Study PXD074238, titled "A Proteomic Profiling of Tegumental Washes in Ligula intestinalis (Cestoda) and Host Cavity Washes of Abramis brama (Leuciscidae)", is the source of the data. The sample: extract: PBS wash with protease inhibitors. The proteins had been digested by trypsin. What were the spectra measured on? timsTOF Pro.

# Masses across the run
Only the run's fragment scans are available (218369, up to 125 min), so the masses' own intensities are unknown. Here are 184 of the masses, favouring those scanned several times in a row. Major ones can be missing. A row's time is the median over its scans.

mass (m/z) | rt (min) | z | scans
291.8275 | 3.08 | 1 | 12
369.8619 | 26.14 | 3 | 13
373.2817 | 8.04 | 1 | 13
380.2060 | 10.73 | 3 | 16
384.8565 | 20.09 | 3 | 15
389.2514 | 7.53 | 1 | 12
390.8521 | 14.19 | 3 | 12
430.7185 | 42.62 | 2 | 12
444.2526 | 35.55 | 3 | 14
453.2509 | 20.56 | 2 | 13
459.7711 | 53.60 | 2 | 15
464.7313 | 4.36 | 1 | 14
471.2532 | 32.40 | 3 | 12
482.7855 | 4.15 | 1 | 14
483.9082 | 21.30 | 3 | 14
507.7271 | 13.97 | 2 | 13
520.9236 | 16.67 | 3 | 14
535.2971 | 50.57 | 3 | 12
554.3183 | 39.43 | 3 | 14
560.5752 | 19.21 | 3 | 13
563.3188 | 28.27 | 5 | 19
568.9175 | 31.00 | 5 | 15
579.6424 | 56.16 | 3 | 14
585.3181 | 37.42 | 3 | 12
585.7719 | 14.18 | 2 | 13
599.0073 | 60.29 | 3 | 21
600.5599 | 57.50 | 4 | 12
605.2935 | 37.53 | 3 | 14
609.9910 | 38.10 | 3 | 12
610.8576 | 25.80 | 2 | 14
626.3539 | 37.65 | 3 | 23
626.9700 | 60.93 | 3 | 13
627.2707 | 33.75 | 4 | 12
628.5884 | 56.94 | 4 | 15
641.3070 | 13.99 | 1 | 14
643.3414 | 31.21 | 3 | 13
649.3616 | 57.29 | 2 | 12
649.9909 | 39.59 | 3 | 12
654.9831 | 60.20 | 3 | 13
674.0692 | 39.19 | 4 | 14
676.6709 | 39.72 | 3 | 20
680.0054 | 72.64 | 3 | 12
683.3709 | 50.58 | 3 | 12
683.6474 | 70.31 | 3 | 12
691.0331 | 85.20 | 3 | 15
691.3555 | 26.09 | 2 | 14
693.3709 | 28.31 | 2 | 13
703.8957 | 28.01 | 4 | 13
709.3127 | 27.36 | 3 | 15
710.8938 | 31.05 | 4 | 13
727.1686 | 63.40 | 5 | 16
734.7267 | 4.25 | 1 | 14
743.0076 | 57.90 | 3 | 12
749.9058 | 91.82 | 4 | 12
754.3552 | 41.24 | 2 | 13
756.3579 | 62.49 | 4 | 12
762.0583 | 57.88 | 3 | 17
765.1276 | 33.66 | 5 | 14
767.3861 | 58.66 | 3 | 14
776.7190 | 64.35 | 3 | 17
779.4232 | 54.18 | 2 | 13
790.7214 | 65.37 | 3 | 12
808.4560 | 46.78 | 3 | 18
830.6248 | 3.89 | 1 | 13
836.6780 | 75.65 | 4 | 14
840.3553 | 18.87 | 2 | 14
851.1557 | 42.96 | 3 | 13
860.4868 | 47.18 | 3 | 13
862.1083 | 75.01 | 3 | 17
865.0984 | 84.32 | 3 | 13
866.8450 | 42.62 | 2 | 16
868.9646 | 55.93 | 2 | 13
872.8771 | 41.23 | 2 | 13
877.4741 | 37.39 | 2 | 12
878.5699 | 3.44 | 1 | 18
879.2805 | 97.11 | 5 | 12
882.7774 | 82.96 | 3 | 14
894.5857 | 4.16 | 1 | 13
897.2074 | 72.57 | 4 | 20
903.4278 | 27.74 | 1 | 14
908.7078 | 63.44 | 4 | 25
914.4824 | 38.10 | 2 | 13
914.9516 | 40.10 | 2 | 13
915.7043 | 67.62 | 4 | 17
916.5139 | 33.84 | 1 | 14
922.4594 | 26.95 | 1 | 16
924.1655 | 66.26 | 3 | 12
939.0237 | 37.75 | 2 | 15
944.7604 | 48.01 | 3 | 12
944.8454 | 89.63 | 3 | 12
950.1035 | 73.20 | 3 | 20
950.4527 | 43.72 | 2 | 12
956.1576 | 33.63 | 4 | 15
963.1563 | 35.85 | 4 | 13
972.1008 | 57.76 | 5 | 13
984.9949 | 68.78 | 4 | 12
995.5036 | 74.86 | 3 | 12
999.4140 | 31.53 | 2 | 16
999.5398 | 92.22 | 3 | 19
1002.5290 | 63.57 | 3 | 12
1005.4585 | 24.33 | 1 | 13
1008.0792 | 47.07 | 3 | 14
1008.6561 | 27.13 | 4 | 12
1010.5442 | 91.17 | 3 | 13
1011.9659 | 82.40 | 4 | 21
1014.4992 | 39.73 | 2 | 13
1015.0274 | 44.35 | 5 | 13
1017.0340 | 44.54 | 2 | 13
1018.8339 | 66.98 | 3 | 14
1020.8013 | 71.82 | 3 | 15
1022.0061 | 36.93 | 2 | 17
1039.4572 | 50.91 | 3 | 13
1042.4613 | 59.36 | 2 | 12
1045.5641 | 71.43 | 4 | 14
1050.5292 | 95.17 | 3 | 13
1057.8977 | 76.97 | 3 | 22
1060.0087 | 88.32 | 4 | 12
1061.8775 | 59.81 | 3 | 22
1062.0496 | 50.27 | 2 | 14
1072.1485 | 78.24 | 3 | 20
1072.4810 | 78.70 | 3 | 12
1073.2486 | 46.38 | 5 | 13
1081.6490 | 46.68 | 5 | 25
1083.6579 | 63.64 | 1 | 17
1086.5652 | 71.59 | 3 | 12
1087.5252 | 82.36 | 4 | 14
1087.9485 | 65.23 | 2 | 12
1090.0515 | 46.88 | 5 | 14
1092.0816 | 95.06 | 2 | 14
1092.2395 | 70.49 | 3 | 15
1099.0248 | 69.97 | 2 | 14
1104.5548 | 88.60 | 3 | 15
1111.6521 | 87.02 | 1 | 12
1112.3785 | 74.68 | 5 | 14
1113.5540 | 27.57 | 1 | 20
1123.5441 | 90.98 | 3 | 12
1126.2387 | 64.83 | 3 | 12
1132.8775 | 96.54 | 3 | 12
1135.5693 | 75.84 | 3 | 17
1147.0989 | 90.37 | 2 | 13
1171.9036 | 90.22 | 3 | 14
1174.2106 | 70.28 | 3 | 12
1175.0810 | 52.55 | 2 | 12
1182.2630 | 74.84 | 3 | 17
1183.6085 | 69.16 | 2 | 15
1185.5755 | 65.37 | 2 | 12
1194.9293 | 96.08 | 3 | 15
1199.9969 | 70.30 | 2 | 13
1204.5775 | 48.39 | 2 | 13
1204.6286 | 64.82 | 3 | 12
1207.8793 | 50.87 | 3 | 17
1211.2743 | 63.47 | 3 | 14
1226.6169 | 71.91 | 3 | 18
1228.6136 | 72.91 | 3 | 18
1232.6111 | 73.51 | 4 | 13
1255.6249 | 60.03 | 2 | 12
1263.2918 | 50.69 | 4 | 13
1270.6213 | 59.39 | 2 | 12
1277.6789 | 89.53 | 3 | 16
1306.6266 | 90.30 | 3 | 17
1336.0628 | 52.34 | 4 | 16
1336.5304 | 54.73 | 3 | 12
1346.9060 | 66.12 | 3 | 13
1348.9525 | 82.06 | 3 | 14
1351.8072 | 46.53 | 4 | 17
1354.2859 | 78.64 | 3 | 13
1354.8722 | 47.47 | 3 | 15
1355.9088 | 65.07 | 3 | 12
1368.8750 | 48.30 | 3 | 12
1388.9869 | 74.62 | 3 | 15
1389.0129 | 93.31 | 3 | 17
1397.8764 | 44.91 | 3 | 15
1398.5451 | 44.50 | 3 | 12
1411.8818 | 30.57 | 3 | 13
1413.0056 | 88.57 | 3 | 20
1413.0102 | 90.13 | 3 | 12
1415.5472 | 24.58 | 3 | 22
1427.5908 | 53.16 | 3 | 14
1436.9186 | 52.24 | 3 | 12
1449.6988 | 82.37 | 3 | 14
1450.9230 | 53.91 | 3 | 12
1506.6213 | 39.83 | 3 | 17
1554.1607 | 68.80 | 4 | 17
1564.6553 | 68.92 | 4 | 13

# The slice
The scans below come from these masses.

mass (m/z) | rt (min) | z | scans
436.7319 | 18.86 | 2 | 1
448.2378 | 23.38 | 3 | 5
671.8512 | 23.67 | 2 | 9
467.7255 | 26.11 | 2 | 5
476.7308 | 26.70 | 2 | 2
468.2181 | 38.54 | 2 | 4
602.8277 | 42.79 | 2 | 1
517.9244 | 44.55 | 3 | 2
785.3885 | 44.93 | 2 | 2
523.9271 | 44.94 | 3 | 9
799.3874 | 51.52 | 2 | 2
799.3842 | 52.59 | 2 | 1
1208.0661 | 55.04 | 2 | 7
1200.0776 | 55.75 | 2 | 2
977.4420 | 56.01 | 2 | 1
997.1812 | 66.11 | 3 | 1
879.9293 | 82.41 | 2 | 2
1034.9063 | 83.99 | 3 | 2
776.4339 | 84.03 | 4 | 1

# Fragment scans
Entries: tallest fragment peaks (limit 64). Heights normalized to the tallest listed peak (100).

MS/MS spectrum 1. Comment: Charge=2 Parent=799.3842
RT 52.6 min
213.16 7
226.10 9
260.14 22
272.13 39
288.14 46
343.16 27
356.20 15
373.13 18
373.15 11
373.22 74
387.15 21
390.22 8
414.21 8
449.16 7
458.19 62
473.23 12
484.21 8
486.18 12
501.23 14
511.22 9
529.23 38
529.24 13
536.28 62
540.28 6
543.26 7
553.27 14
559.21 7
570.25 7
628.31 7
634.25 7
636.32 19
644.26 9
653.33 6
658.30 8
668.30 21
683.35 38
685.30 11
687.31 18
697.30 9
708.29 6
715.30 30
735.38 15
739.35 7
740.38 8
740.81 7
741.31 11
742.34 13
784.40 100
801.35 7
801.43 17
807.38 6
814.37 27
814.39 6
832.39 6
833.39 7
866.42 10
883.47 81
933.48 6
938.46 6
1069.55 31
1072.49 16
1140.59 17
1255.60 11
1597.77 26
Labelled peaks: 373.22 (y3+), 536.28 (y4+), 683.35 (y5+), 784.40 (y6+), 883.47 (y7+), 1069.55 (y8+), 1140.59 (y9+), 1255.60 (y10+), 628.31 (y10++), 343.16 (b3+), 458.19 (b4+), 529.23 (b5+), 715.30 (b6+), 814.37 (b7+), 356.20 (y3-NH3+), 866.42 (y7-NH3+), 511.22 (b5-H2O+), 697.30 (b6-H2O+), 501.23 (a5+), 687.31 (a6+), 1597.77 (precursor+), 373.15 (int DAW)
Match: [Formyl]-ADKDAWVTFYPTR
Confidence in the match: probable, 85%
Runners-up: another sequence or form (outside chance, 15%)

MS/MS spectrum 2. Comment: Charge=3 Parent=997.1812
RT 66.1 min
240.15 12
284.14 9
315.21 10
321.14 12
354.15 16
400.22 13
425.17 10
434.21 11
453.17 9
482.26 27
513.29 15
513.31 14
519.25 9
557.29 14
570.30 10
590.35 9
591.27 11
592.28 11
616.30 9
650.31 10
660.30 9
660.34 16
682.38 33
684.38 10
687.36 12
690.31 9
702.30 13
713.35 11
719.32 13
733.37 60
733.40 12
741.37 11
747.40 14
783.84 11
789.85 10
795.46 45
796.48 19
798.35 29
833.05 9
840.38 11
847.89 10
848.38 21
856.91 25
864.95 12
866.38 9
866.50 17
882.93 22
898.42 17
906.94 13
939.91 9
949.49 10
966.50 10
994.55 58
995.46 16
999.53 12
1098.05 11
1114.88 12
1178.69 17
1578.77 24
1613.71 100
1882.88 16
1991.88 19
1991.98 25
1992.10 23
Labelled peaks: 482.26 (y4+), 682.38 (y6+), 795.46 (y7+), 866.50 (y8+), 994.55 (y9+), 1178.69 (y11+), 570.30 (b5+), 733.37 (b6+), 1613.71 (b15+), 856.91 (b16++), 1882.88 (b18+), 1098.05 (b21++), 690.31 (b13-H2O++), 798.35 (b15-H2O++), 847.89 (b16-H2O++), 848.38 (b16-NH3++)
Match: KQQNAYGGFSSTQDTVVALQALSLYATK
Confidence in the match: probable, 90%
Runners-up: nothing close

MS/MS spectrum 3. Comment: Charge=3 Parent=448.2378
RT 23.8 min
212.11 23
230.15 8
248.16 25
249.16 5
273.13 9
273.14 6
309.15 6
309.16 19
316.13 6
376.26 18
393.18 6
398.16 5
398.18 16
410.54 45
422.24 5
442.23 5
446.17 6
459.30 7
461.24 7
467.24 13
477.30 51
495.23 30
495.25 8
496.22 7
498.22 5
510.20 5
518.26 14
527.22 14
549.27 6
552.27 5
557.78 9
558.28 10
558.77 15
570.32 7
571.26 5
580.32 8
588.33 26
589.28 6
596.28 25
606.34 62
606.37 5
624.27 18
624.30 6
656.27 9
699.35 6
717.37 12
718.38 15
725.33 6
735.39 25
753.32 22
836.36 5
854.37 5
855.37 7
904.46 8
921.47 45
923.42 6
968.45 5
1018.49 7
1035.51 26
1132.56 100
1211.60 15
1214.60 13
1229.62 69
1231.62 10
Labelled peaks: 248.16 (y2+), 376.26 (y3+), 477.30 (y4+), 606.34 (y5+), 735.39 (y6+), 921.47 (y7+), 461.24 (y7++), 1035.51 (y8+), 518.26 (y8++), 1132.56 (y9+), 1229.62 (y10+), 410.54 (y10+++), 422.24 (b4+), 230.15 (y2-H2O+), 459.30 (y4-H2O+), 588.33 (y5-H2O+), 717.37 (y6-H2O+), 1018.49 (y8-NH3+), 557.78 (y9-H2O++), 558.28 (y9-NH3++), 1211.60 (y10-H2O+), 442.23 (precursor-H2O+++), 309.16 (int PPN), 316.13 (int WE), 398.18 (int PNW), 495.23 (int PPNW), 527.22 (int PNWE), 624.27 (int PPNWE), 656.27 (int PNWEE), 753.32 (int PPNWEE)
Match: IPPNWEETKSK[Methyl]
Confidence in the match: favoured, 65%
Runners-up: IPPNWEETK[Methyl]SK (outside chance, 10%); another sequence or form (outside chance, 25%)
The fragments leave the site open.

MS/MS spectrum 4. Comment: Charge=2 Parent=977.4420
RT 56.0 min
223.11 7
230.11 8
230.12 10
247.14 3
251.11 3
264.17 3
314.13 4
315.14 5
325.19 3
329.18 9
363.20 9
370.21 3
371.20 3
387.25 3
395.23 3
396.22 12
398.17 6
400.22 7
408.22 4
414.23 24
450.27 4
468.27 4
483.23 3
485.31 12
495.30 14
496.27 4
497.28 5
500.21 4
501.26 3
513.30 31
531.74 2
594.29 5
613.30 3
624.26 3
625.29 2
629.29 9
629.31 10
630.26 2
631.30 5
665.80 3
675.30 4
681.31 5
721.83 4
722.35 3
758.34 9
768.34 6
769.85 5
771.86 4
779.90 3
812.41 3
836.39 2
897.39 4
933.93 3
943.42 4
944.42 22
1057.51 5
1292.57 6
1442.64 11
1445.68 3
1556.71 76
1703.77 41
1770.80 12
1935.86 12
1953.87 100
Labelled peaks: -
Match: unknown

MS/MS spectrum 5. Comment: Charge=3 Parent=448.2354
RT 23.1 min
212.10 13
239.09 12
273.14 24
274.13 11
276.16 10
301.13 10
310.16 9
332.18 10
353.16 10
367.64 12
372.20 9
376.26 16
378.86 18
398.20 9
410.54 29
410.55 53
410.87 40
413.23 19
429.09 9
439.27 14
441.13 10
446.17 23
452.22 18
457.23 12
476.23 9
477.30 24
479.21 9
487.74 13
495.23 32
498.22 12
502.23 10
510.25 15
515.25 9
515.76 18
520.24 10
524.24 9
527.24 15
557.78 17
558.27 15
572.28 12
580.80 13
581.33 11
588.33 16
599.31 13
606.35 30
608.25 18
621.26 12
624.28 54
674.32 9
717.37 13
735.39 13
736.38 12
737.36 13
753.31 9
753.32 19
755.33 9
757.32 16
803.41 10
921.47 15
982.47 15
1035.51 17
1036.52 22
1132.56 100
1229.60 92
Labelled peaks: 376.26 (y3+), 477.30 (y4+), 606.35 (y5+), 735.39 (y6+), 921.47 (y7+), 1035.51 (y8+), 1132.56 (y9+), 1229.60 (y10+), 737.36 (b6+), 588.33 (y5-H2O+), 717.37 (y6-H2O+), 557.78 (y9-H2O++), 558.27 (y9-NH3++), 624.28 (int PPNWE), 753.32 (int PPNWEE), 757.32 (int PNWEET), 1036.52 (y8+ isotope)
Match: IPPNWEETK[Methyl]SK
Confidence in the match: favoured, 80%
Runners-up: IPPNWEETKSK[Methyl] (outside chance, 5%); another sequence or form (outside chance, 15%)
The fragments leave the site open.

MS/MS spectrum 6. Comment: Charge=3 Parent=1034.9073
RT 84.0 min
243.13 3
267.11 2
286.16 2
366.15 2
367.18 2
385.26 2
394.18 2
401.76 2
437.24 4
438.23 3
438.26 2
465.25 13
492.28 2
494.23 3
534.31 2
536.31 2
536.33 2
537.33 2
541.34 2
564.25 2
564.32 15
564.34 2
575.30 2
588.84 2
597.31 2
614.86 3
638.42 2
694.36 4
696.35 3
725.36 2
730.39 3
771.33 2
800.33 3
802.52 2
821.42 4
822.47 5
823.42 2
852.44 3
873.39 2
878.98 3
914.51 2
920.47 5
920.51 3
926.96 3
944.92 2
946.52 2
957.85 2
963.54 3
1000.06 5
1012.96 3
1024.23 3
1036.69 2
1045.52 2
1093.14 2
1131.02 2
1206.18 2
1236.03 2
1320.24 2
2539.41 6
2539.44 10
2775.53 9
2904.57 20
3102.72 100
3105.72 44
Labelled peaks: 385.26 (y3+), 614.86 (y10++), 730.39 (y12++), 878.98 (y15++), 1000.06 (y17++), 2539.41 (y22+), 2775.53 (y24+), 2904.57 (y25+), 465.25 (b4+), 564.32 (b5+), 821.42 (b7+), 920.47 (b8+), 822.47 (b15++), 3102.72 (precursor+), 494.23 (int HVEQ)
Match: VVEHVEQVLAIELLAAC[Carbamidomethyl]QGIEFLRPLR
Confidence in the match: probable, 90%
Runners-up: nothing close

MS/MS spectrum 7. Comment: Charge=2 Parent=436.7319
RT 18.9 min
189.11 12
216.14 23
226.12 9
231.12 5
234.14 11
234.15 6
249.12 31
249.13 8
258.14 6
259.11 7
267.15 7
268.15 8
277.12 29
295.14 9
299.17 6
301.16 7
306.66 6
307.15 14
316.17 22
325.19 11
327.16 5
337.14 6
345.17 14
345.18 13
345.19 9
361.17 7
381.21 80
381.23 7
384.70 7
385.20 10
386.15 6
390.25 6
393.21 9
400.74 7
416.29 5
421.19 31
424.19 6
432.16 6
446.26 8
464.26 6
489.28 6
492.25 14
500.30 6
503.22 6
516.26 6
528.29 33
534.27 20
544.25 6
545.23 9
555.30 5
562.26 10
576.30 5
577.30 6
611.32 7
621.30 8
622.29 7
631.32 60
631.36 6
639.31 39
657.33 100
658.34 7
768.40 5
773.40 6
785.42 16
Labelled peaks: 234.14 (y2+), 381.21 (y3+), 528.29 (y4+), 657.33 (y5+), 785.42 (y6+), 393.21 (y6++), 216.14 (b2+), 345.18 (b3+), 492.25 (b4+), 639.31 (b5+), 768.40 (y6-NH3+), 384.70 (y6-NH3++), 327.16 (b3-H2O+), 621.30 (b5-H2O+), 622.29 (b5-NH3+), 611.32 (a5+), 249.12 (int EF-CO), 277.12 (int EF), 295.14 (int FF), 424.19 (int EFF)
Match: SKEFFSK
Confidence in the match: probable, 95%
Runners-up: nothing close

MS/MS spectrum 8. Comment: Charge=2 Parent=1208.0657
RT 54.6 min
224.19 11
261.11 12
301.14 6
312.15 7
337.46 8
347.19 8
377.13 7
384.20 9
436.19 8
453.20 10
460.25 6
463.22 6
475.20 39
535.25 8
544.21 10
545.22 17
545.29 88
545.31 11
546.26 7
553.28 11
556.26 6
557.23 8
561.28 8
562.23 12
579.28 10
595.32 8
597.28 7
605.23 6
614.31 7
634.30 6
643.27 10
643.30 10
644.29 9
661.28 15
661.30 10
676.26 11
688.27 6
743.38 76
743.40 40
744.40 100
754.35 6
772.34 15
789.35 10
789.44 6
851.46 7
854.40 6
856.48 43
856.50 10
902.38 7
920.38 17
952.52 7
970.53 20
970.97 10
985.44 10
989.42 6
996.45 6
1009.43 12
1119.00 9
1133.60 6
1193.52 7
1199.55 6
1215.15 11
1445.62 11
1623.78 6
Labelled peaks: 347.19 (y3+), 545.29 (y5+), 743.38 (y7+), 856.48 (y8+), 970.53 (y9+), 1133.60 (y10+), 970.97 (y17++), 475.20 (b5+), 562.23 (b6+), 661.30 (b7+), 789.35 (b8+), 1445.62 (b13+), 952.52 (y9-H2O+), 544.21 (b6-H2O+), 643.30 (b7-H2O+), 772.34 (b8-NH3+), 989.42 (b10-H2O+), 1199.55 (precursor-NH3++)
Match: GSAC[Carbamidomethyl]VSVQM[Oxidation]AQFYNIPTPTEAK
Confidence in the match: probable, 90%
Runners-up: nothing close

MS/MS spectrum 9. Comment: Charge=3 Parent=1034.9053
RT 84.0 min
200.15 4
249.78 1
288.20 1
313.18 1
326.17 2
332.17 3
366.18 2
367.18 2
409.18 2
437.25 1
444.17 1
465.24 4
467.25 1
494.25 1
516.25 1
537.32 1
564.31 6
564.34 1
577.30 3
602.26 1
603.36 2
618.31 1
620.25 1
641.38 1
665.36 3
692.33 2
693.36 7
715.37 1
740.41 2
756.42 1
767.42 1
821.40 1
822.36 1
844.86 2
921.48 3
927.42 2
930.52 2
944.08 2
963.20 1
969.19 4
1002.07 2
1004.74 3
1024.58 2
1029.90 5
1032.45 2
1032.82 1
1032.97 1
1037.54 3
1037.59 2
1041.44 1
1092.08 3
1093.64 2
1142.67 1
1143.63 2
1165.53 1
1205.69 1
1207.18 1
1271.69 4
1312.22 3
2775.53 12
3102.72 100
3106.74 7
Same precursor as scan 6 and at about the same time. The peaks in common include that scan's b4+, b5+, b7+ and y24+.
Labelled peaks: 288.20 (y2+), 1205.69 (y21++), 2775.53 (y24+), 465.24 (b4+), 564.31 (b5+), 693.36 (b6+), 821.40 (b7+), 665.36 (b12-NH3++), 437.25 (a4+), 3102.72 (precursor+)
Match: VVEHVEQVLAIELLAAC[Carbamidomethyl]QGIEFLRPLR
Confidence in the match: uncertain, 60%
Runners-up: another sequence or form (uncertain, 40%)

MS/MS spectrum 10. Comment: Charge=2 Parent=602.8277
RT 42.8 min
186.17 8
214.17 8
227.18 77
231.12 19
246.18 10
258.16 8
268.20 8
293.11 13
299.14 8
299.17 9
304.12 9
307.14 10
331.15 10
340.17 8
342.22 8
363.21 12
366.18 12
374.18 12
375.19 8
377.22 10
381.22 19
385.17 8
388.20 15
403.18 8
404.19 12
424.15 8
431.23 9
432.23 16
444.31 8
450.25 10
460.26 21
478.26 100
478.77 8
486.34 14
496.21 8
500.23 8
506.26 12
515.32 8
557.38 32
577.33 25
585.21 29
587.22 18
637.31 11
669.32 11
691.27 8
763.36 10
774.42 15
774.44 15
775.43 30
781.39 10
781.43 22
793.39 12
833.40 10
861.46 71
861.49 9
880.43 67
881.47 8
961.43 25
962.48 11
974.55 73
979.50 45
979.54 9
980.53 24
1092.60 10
Labelled peaks: -
Match: no peptide assigned

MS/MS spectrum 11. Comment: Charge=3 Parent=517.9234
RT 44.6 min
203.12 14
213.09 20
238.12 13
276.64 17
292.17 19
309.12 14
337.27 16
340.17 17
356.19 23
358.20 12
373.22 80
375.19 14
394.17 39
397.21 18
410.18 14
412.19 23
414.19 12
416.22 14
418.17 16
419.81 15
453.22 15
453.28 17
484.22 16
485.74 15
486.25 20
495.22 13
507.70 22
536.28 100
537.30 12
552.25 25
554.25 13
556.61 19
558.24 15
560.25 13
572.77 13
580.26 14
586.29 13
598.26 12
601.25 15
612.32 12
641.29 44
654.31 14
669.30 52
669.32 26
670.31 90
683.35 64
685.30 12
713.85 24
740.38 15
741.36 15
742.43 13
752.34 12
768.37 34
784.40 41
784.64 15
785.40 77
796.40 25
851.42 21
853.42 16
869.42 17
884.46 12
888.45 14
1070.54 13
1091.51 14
Labelled peaks: 373.22 (y3+), 536.28 (y4+), 683.35 (y5+), 784.40 (y6+), 412.19 (b4+), 669.30 (b6+), 768.37 (b7+), 869.42 (b8+), 356.19 (y3-NH3+), 394.17 (b4-H2O+), 740.38 (a7+)
Match: ADKD[Dehydrated]AWVTFYPTR
Confidence in the match: uncertain, 45%
Runners-up: AD[Dehydrated]KDAWVTFYPTR (uncertain, 45%); another sequence or form (outside chance, 10%)
The fragments leave the site open.

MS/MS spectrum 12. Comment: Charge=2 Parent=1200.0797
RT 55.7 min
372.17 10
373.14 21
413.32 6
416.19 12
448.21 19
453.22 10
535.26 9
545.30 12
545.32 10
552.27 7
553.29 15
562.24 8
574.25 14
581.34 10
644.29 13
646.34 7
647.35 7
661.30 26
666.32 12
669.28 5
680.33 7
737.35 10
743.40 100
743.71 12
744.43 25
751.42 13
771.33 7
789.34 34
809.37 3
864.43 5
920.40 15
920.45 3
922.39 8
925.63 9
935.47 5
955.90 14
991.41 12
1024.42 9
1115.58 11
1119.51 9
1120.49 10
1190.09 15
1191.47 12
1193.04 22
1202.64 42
Relative to scan 8, this peptide measures about 15.97 Da lighter. Recurring here: scan 8's b6+, b7+, b8+, y5+ and y7+.
Labelled peaks: 545.30 (y5+), 646.34 (y6+), 743.40 (y7+), 562.24 (b6+), 661.30 (b7+), 789.34 (b8+), 920.40 (b9+), 1119.51 (b11+), 1115.58 (y10-H2O+), 771.33 (b8-H2O+)
Match: GSAC[Carbamidomethyl]VSVQMAQFYNIPTPTEAK
Confidence in the match: probable, 90%
Runners-up: nothing close

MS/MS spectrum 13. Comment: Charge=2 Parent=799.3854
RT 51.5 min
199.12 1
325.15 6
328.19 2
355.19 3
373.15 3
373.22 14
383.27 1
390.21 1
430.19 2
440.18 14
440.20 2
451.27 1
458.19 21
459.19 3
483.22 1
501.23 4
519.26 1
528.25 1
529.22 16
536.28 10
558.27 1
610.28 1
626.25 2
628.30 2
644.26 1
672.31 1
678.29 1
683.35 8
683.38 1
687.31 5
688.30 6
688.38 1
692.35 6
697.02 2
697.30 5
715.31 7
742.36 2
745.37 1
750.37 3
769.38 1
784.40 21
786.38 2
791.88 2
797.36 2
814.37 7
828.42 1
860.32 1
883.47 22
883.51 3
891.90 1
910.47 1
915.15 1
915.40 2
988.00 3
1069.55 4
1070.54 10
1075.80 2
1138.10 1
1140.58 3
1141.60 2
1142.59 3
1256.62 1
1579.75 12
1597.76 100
The same precursor as scan 1. The peaks in common include scan 1's y3+, y4+, y5+, y6+, y7+, y8+, y9+ and y10++.
Labelled peaks: 373.22 (y3+), 536.28 (y4+), 683.35 (y5+), 784.40 (y6+), 883.47 (y7+), 1069.55 (y8+), 1140.58 (y9+), 628.30 (y10++), 692.35 (y11++), 458.19 (b4+), 529.22 (b5+), 715.31 (b6+), 814.37 (b7+), 915.40 (b8+), 519.26 (y4-NH3+), 325.15 (b3-H2O+), 440.18 (b4-H2O+), 697.30 (b6-H2O+), 797.36 (b7-NH3+), 430.19 (a4+), 501.23 (a5+), 687.31 (a6+), 786.38 (a7+), 1597.76 (precursor+), 373.15 (int DAW)
Match: [Formyl]-ADKDAWVTFYPTR
Confidence in the match: probable, 85%
Runners-up: another sequence or form (outside chance, 15%)

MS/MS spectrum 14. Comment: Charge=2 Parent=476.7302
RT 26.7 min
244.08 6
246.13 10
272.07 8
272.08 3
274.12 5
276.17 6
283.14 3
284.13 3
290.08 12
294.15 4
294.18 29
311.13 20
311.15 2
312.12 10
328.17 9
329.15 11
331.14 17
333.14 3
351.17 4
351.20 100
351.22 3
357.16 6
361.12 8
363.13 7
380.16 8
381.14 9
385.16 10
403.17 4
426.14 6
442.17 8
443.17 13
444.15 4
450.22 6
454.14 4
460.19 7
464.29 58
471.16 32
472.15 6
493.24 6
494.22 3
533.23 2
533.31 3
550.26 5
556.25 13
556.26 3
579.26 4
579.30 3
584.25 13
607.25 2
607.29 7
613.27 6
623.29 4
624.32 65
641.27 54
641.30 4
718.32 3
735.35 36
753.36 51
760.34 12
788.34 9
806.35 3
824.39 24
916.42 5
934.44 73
Labelled peaks: 294.18 (y2+), 351.20 (y3+), 464.29 (y4+), 624.32 (y5+), 753.36 (y6+), 824.39 (y7+), 329.15 (b3+), 806.35 (b7+), 607.29 (y5-NH3+), 735.35 (y6-H2O+), 311.13 (b3-H2O+), 312.12 (b3-NH3+), 471.16 (b4-H2O+), 472.15 (b4-NH3+), 584.25 (b5-H2O+), 641.27 (b6-H2O+), 788.34 (b7-H2O+), 246.13 (int C[Carbamidomethyl]L-CO), 272.07 (int EC[Carbamidomethyl]-H2O), 274.12 (int C[Carbamidomethyl]L), 290.08 (int EC[Carbamidomethyl]), 331.14 (int C[Carbamidomethyl]LG), 361.12 (int AEC[Carbamidomethyl]), 385.16 (int EC[Carbamidomethyl]L-H2O), 403.17 (int EC[Carbamidomethyl]L), 460.19 (int EC[Carbamidomethyl]LG)
Match: QAEC[Carbamidomethyl]LGFK
Confidence in the match: secure, 99%
Runners-up: nothing close

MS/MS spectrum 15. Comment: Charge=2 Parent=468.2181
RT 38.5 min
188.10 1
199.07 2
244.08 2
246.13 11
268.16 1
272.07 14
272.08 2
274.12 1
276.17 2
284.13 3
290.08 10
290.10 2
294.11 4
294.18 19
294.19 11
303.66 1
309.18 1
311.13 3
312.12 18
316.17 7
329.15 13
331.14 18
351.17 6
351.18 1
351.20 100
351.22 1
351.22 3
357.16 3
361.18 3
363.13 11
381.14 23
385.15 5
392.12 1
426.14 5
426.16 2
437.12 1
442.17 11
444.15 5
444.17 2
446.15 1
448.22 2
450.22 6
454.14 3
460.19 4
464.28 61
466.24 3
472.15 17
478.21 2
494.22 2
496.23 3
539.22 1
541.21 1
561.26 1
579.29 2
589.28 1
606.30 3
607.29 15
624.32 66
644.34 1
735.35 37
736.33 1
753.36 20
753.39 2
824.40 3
Against scan 14, this peptide measures about 17.02 Da lighter. Recurring here: scan 14's y2+, y3+, y4+, y5+, y6+ and y7+. Moved by the same mass: that scan's b3+ to 312.12.
Labelled peaks: 294.18 (y2+), 351.20 (y3+), 464.28 (y4+), 624.32 (y5+), 753.36 (y6+), 824.40 (y7+), 312.12 (b3+), 472.15 (b4+), 276.17 (y2-H2O+), 607.29 (y5-NH3+), 735.35 (y6-H2O+), 736.33 (y6-NH3+), 294.11 (b3-H2O+), 454.14 (b4-H2O+), 284.13 (a3+), 444.15 (a4+), 272.07 (int EC[Carbamidomethyl]-H2O), 274.12 (int C[Carbamidomethyl]L), 290.08 (int EC[Carbamidomethyl]), 331.14 (int C[Carbamidomethyl]LG), 460.19 (int EC[Carbamidomethyl]LG), 478.21 (int C[Carbamidomethyl]LGF)
Match: [Gln->pyro-Glu]-QAEC[Carbamidomethyl]LGFK
Confidence in the match: secure, 99%
Runners-up: nothing close

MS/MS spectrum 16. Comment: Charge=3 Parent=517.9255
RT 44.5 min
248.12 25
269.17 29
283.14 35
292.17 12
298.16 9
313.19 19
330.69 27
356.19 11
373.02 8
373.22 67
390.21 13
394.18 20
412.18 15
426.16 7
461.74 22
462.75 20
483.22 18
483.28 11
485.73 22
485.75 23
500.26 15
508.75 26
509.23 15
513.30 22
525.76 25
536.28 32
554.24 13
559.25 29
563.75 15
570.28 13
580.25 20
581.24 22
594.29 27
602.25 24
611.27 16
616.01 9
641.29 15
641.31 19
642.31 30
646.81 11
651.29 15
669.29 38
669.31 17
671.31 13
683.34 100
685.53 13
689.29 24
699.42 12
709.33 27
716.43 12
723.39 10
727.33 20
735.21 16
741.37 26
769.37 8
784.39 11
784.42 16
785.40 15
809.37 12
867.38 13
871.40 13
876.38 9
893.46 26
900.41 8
Labelled peaks: 373.22 (y3+), 536.28 (y4+), 683.34 (y5+), 784.39 (y6+), 412.18 (b4+), 483.22 (b5+), 669.29 (b6+), 508.75 (b9++), 356.19 (y3-NH3+), 394.18 (b4-H2O+), 651.29 (b6-H2O+)
Match: AD[Dehydrated]KDAWVTFYPTR
Confidence in the match: uncertain, 45%
Runners-up: ADKD[Dehydrated]AWVTFYPTR (uncertain, 45%)
The fragments leave the site open.

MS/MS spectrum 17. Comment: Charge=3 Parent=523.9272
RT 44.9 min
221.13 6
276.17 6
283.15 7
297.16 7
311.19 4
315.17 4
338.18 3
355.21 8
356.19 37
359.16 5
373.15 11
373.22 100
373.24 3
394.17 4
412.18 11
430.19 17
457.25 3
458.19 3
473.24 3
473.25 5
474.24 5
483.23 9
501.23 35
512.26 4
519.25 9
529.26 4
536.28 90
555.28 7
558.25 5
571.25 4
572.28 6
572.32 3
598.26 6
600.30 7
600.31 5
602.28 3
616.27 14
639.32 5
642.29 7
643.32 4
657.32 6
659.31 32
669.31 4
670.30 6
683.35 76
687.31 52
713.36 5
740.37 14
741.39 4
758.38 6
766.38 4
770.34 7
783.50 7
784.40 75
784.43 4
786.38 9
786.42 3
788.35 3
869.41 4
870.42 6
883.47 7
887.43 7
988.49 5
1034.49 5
Compared with scan 1, the neutral mass is about 27.99 Da lighter. Recurring here: that scan's y3+, y4+, y5+, y6+ and y7+. Shifted by that mass: that scan's b3+ to 315.17, b4+ to 430.19, b5+ to 501.23, b6+ to 687.31, b7+ to 786.38.
Labelled peaks: 276.17 (y2+), 373.22 (y3+), 536.28 (y4+), 683.35 (y5+), 784.40 (y6+), 883.47 (y7+), 315.17 (b3+), 430.19 (b4+), 501.23 (b5+), 687.31 (b6+), 786.38 (b7+), 887.43 (b8+), 1034.49 (b9+), 355.21 (y3-H2O+), 356.19 (y3-NH3+), 519.25 (y4-NH3+), 766.38 (y6-H2O+), 297.16 (b3-H2O+), 412.18 (b4-H2O+), 483.23 (b5-H2O+), 669.31 (b6-H2O+), 869.41 (b8-H2O+), 870.42 (b8-NH3+), 473.24 (a5+), 659.31 (a6+), 758.38 (a7+), 359.16 (int DKD), 373.15 (int DAW)
Match: ADKDAWVTFYPTR
Confidence in the match: secure, 99%
Runners-up: nothing close

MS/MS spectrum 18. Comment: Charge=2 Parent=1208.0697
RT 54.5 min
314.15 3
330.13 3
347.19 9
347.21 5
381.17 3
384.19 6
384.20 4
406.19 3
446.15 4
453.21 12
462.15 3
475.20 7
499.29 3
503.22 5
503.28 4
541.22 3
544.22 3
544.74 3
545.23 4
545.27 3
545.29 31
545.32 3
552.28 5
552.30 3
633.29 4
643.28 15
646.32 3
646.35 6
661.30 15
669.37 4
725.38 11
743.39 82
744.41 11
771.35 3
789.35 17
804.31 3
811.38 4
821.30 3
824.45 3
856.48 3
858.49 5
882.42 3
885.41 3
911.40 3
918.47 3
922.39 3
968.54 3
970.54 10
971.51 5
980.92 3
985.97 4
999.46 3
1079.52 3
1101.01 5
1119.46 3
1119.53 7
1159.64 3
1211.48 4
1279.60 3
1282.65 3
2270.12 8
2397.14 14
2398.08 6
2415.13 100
Same precursor as scan 8 and at about the same time. Shared peaks include scan 8's b5+, b7+, b8+, y3+, y5+, y7+ and y8+.
Labelled peaks: 347.19 (y3+), 545.29 (y5+), 743.39 (y7+), 856.48 (y8+), 475.20 (b5+), 661.30 (b7+), 789.35 (b8+), 725.38 (y7-H2O+), 544.22 (b6-H2O+), 643.28 (b7-H2O+), 771.35 (b8-H2O+), 2415.13 (precursor+)
Match: GSAC[Carbamidomethyl]VSVQM[Oxidation]AQFYNIPTPTEAK
Confidence in the match: probable, 90%
Runners-up: nothing close

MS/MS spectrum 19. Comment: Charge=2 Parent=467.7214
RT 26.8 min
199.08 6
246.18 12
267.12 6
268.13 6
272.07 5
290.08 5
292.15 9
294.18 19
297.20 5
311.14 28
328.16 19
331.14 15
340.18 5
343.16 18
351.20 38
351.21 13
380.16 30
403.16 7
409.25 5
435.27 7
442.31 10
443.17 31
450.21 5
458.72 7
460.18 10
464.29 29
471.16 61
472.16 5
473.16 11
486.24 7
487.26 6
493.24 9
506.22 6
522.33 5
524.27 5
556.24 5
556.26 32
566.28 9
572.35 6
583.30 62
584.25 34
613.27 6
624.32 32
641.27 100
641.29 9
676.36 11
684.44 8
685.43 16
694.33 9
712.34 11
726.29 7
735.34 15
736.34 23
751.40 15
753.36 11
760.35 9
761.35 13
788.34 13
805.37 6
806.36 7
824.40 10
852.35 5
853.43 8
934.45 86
Labelled peaks: -
Match: no peptide assigned

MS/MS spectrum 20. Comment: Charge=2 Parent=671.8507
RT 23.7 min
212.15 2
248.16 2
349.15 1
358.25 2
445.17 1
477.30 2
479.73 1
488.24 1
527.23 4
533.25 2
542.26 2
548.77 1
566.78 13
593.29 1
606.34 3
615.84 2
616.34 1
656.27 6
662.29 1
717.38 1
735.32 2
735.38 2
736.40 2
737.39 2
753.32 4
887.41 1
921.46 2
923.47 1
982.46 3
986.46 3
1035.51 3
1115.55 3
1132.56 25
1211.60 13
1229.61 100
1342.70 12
Labelled peaks: 248.16 (y2+), 477.30 (y4+), 606.34 (y5+), 735.38 (y6+), 921.46 (y7+), 1035.51 (y8+), 1132.56 (y9+), 566.78 (y9++), 1229.61 (y10+), 358.25 (y3-H2O+), 717.38 (y6-H2O+), 1115.55 (y9-NH3+), 1211.60 (y10-H2O+), 1342.70 (precursor+), 445.17 (int WEE), 527.23 (int PNWE), 656.27 (int PNWEE)
Match: IPPNWEETKSK[Methyl]
Confidence in the match: uncertain, 40%
Runners-up: IPPNWEETK[Methyl]SK (outside chance, 35%); another sequence or form (outside chance, 25%)
The fragments leave the site open.

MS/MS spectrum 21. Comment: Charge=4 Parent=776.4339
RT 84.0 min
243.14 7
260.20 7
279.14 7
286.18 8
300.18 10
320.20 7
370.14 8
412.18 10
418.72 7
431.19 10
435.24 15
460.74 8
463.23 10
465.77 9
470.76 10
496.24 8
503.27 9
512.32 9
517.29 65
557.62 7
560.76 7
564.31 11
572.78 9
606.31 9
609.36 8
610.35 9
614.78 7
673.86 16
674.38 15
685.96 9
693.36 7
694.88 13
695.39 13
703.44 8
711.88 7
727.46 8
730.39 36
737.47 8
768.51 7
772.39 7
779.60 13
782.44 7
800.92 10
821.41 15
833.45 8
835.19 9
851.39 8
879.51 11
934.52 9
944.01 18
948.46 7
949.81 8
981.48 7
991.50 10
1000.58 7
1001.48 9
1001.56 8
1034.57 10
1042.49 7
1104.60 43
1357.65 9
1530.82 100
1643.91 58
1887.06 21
Same neutral mass as scan 6, in a different charge state and at about the same time. Recurring here: scan 6's b5+, b7+ and y12++.
Labelled peaks: 465.77 (y7++), 694.88 (y11++), 730.39 (y12++), 1530.82 (y13+), 564.31 (b5+), 693.36 (b6+), 821.41 (b7+), 460.74 (b8++), 517.29 (b9++), 1104.60 (b10+), 673.86 (b12++), 1643.91 (b15+), 934.52 (y16-H2O++), 243.14 (int IE)
Match: VVEHVEQVLAIELLAAC[Carbamidomethyl]QGIEFLRPLR
Confidence in the match: probable, 90%
Runners-up: nothing close

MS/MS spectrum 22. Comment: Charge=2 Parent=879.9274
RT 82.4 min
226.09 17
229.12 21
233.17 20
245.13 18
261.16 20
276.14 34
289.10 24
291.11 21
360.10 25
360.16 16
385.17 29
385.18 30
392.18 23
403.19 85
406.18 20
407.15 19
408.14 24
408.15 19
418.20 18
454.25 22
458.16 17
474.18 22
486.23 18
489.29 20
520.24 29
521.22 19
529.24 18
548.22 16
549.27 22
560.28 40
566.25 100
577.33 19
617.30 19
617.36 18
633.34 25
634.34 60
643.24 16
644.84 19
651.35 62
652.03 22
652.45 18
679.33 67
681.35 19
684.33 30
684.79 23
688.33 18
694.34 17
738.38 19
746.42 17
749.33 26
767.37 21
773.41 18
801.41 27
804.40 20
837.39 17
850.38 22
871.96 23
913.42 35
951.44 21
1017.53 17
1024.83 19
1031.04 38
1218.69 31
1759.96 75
Labelled peaks: 634.34 (y5+), 403.19 (b4+), 566.25 (b5+), 679.33 (b6+), 229.12 (y2-NH3+), 385.17 (b4-H2O+), 392.18 (int DLY), 633.34 (int PFLQF), 746.42 (int PFLQFL)
Match: SSDLYLSDPFLQFLN
Confidence in the match: uncertain, 40%
Runners-up: another sequence or form (uncertain, 60%)

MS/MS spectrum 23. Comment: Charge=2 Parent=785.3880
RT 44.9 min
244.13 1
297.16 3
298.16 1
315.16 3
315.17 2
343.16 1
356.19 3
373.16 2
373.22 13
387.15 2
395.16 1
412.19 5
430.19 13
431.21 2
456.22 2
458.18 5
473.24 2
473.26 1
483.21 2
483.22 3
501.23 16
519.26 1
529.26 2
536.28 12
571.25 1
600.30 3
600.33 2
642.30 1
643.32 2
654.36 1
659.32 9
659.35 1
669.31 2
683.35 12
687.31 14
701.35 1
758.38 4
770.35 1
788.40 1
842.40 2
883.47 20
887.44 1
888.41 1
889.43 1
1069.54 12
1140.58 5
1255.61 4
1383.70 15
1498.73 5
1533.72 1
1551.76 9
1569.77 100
The same neutral mass as scan 17, in a different charge state and at about the same time. The peaks in common include scan 17's b3+, b4+, b5+, b6+, y3+, y4+, y5+ and y7+.
Labelled peaks: 373.22 (y3+), 536.28 (y4+), 683.35 (y5+), 883.47 (y7+), 1069.54 (y8+), 1140.58 (y9+), 1255.61 (y10+), 1383.70 (y11+), 1498.73 (y12+), 315.16 (b3+), 430.19 (b4+), 501.23 (b5+), 687.31 (b6+), 356.19 (y3-NH3+), 519.26 (y4-NH3+), 412.19 (b4-H2O+), 483.22 (b5-H2O+), 669.31 (b6-H2O+), 473.24 (a5+), 659.32 (a6+), 1569.77 (precursor+), 244.13 (int DK)
Match: ADKDAWVTFYPTR
Confidence in the match: secure, 98%
Runners-up: nothing close

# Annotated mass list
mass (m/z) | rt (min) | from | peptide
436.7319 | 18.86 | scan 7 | SKEFFSK
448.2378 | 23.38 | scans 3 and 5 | IPPNWEETK[Methyl]SK (site uncertain)
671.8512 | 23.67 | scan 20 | IPPNWEETKSK[Methyl] (only a guess)
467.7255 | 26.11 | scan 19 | no label
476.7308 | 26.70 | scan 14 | QAEC[Carbamidomethyl]LGFK
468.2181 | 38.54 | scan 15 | [Gln->pyro-Glu]-QAEC[Carbamidomethyl]LGFK
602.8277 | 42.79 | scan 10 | no label
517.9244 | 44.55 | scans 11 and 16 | AD[Dehydrated]KDAWVTFYPTR (site uncertain)
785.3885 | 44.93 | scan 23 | ADKDAWVTFYPTR
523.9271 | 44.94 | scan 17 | ADKDAWVTFYPTR
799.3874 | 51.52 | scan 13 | [Formyl]-ADKDAWVTFYPTR
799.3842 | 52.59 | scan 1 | [Formyl]-ADKDAWVTFYPTR
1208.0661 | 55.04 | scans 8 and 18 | GSAC[Carbamidomethyl]VSVQM[Oxidation]AQFYNIPTPTEAK
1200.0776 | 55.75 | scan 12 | GSAC[Carbamidomethyl]VSVQMAQFYNIPTPTEAK
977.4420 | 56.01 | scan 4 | no label
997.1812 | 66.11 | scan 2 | KQQNAYGGFSSTQDTVVALQALSLYATK
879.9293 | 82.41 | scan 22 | SSDLYLSDPFLQFLN (only a guess)
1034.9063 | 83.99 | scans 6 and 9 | VVEHVEQVLAIELLAAC[Carbamidomethyl]QGIEFLRPLR
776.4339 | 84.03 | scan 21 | VVEHVEQVLAIELLAAC[Carbamidomethyl]QGIEFLRPLR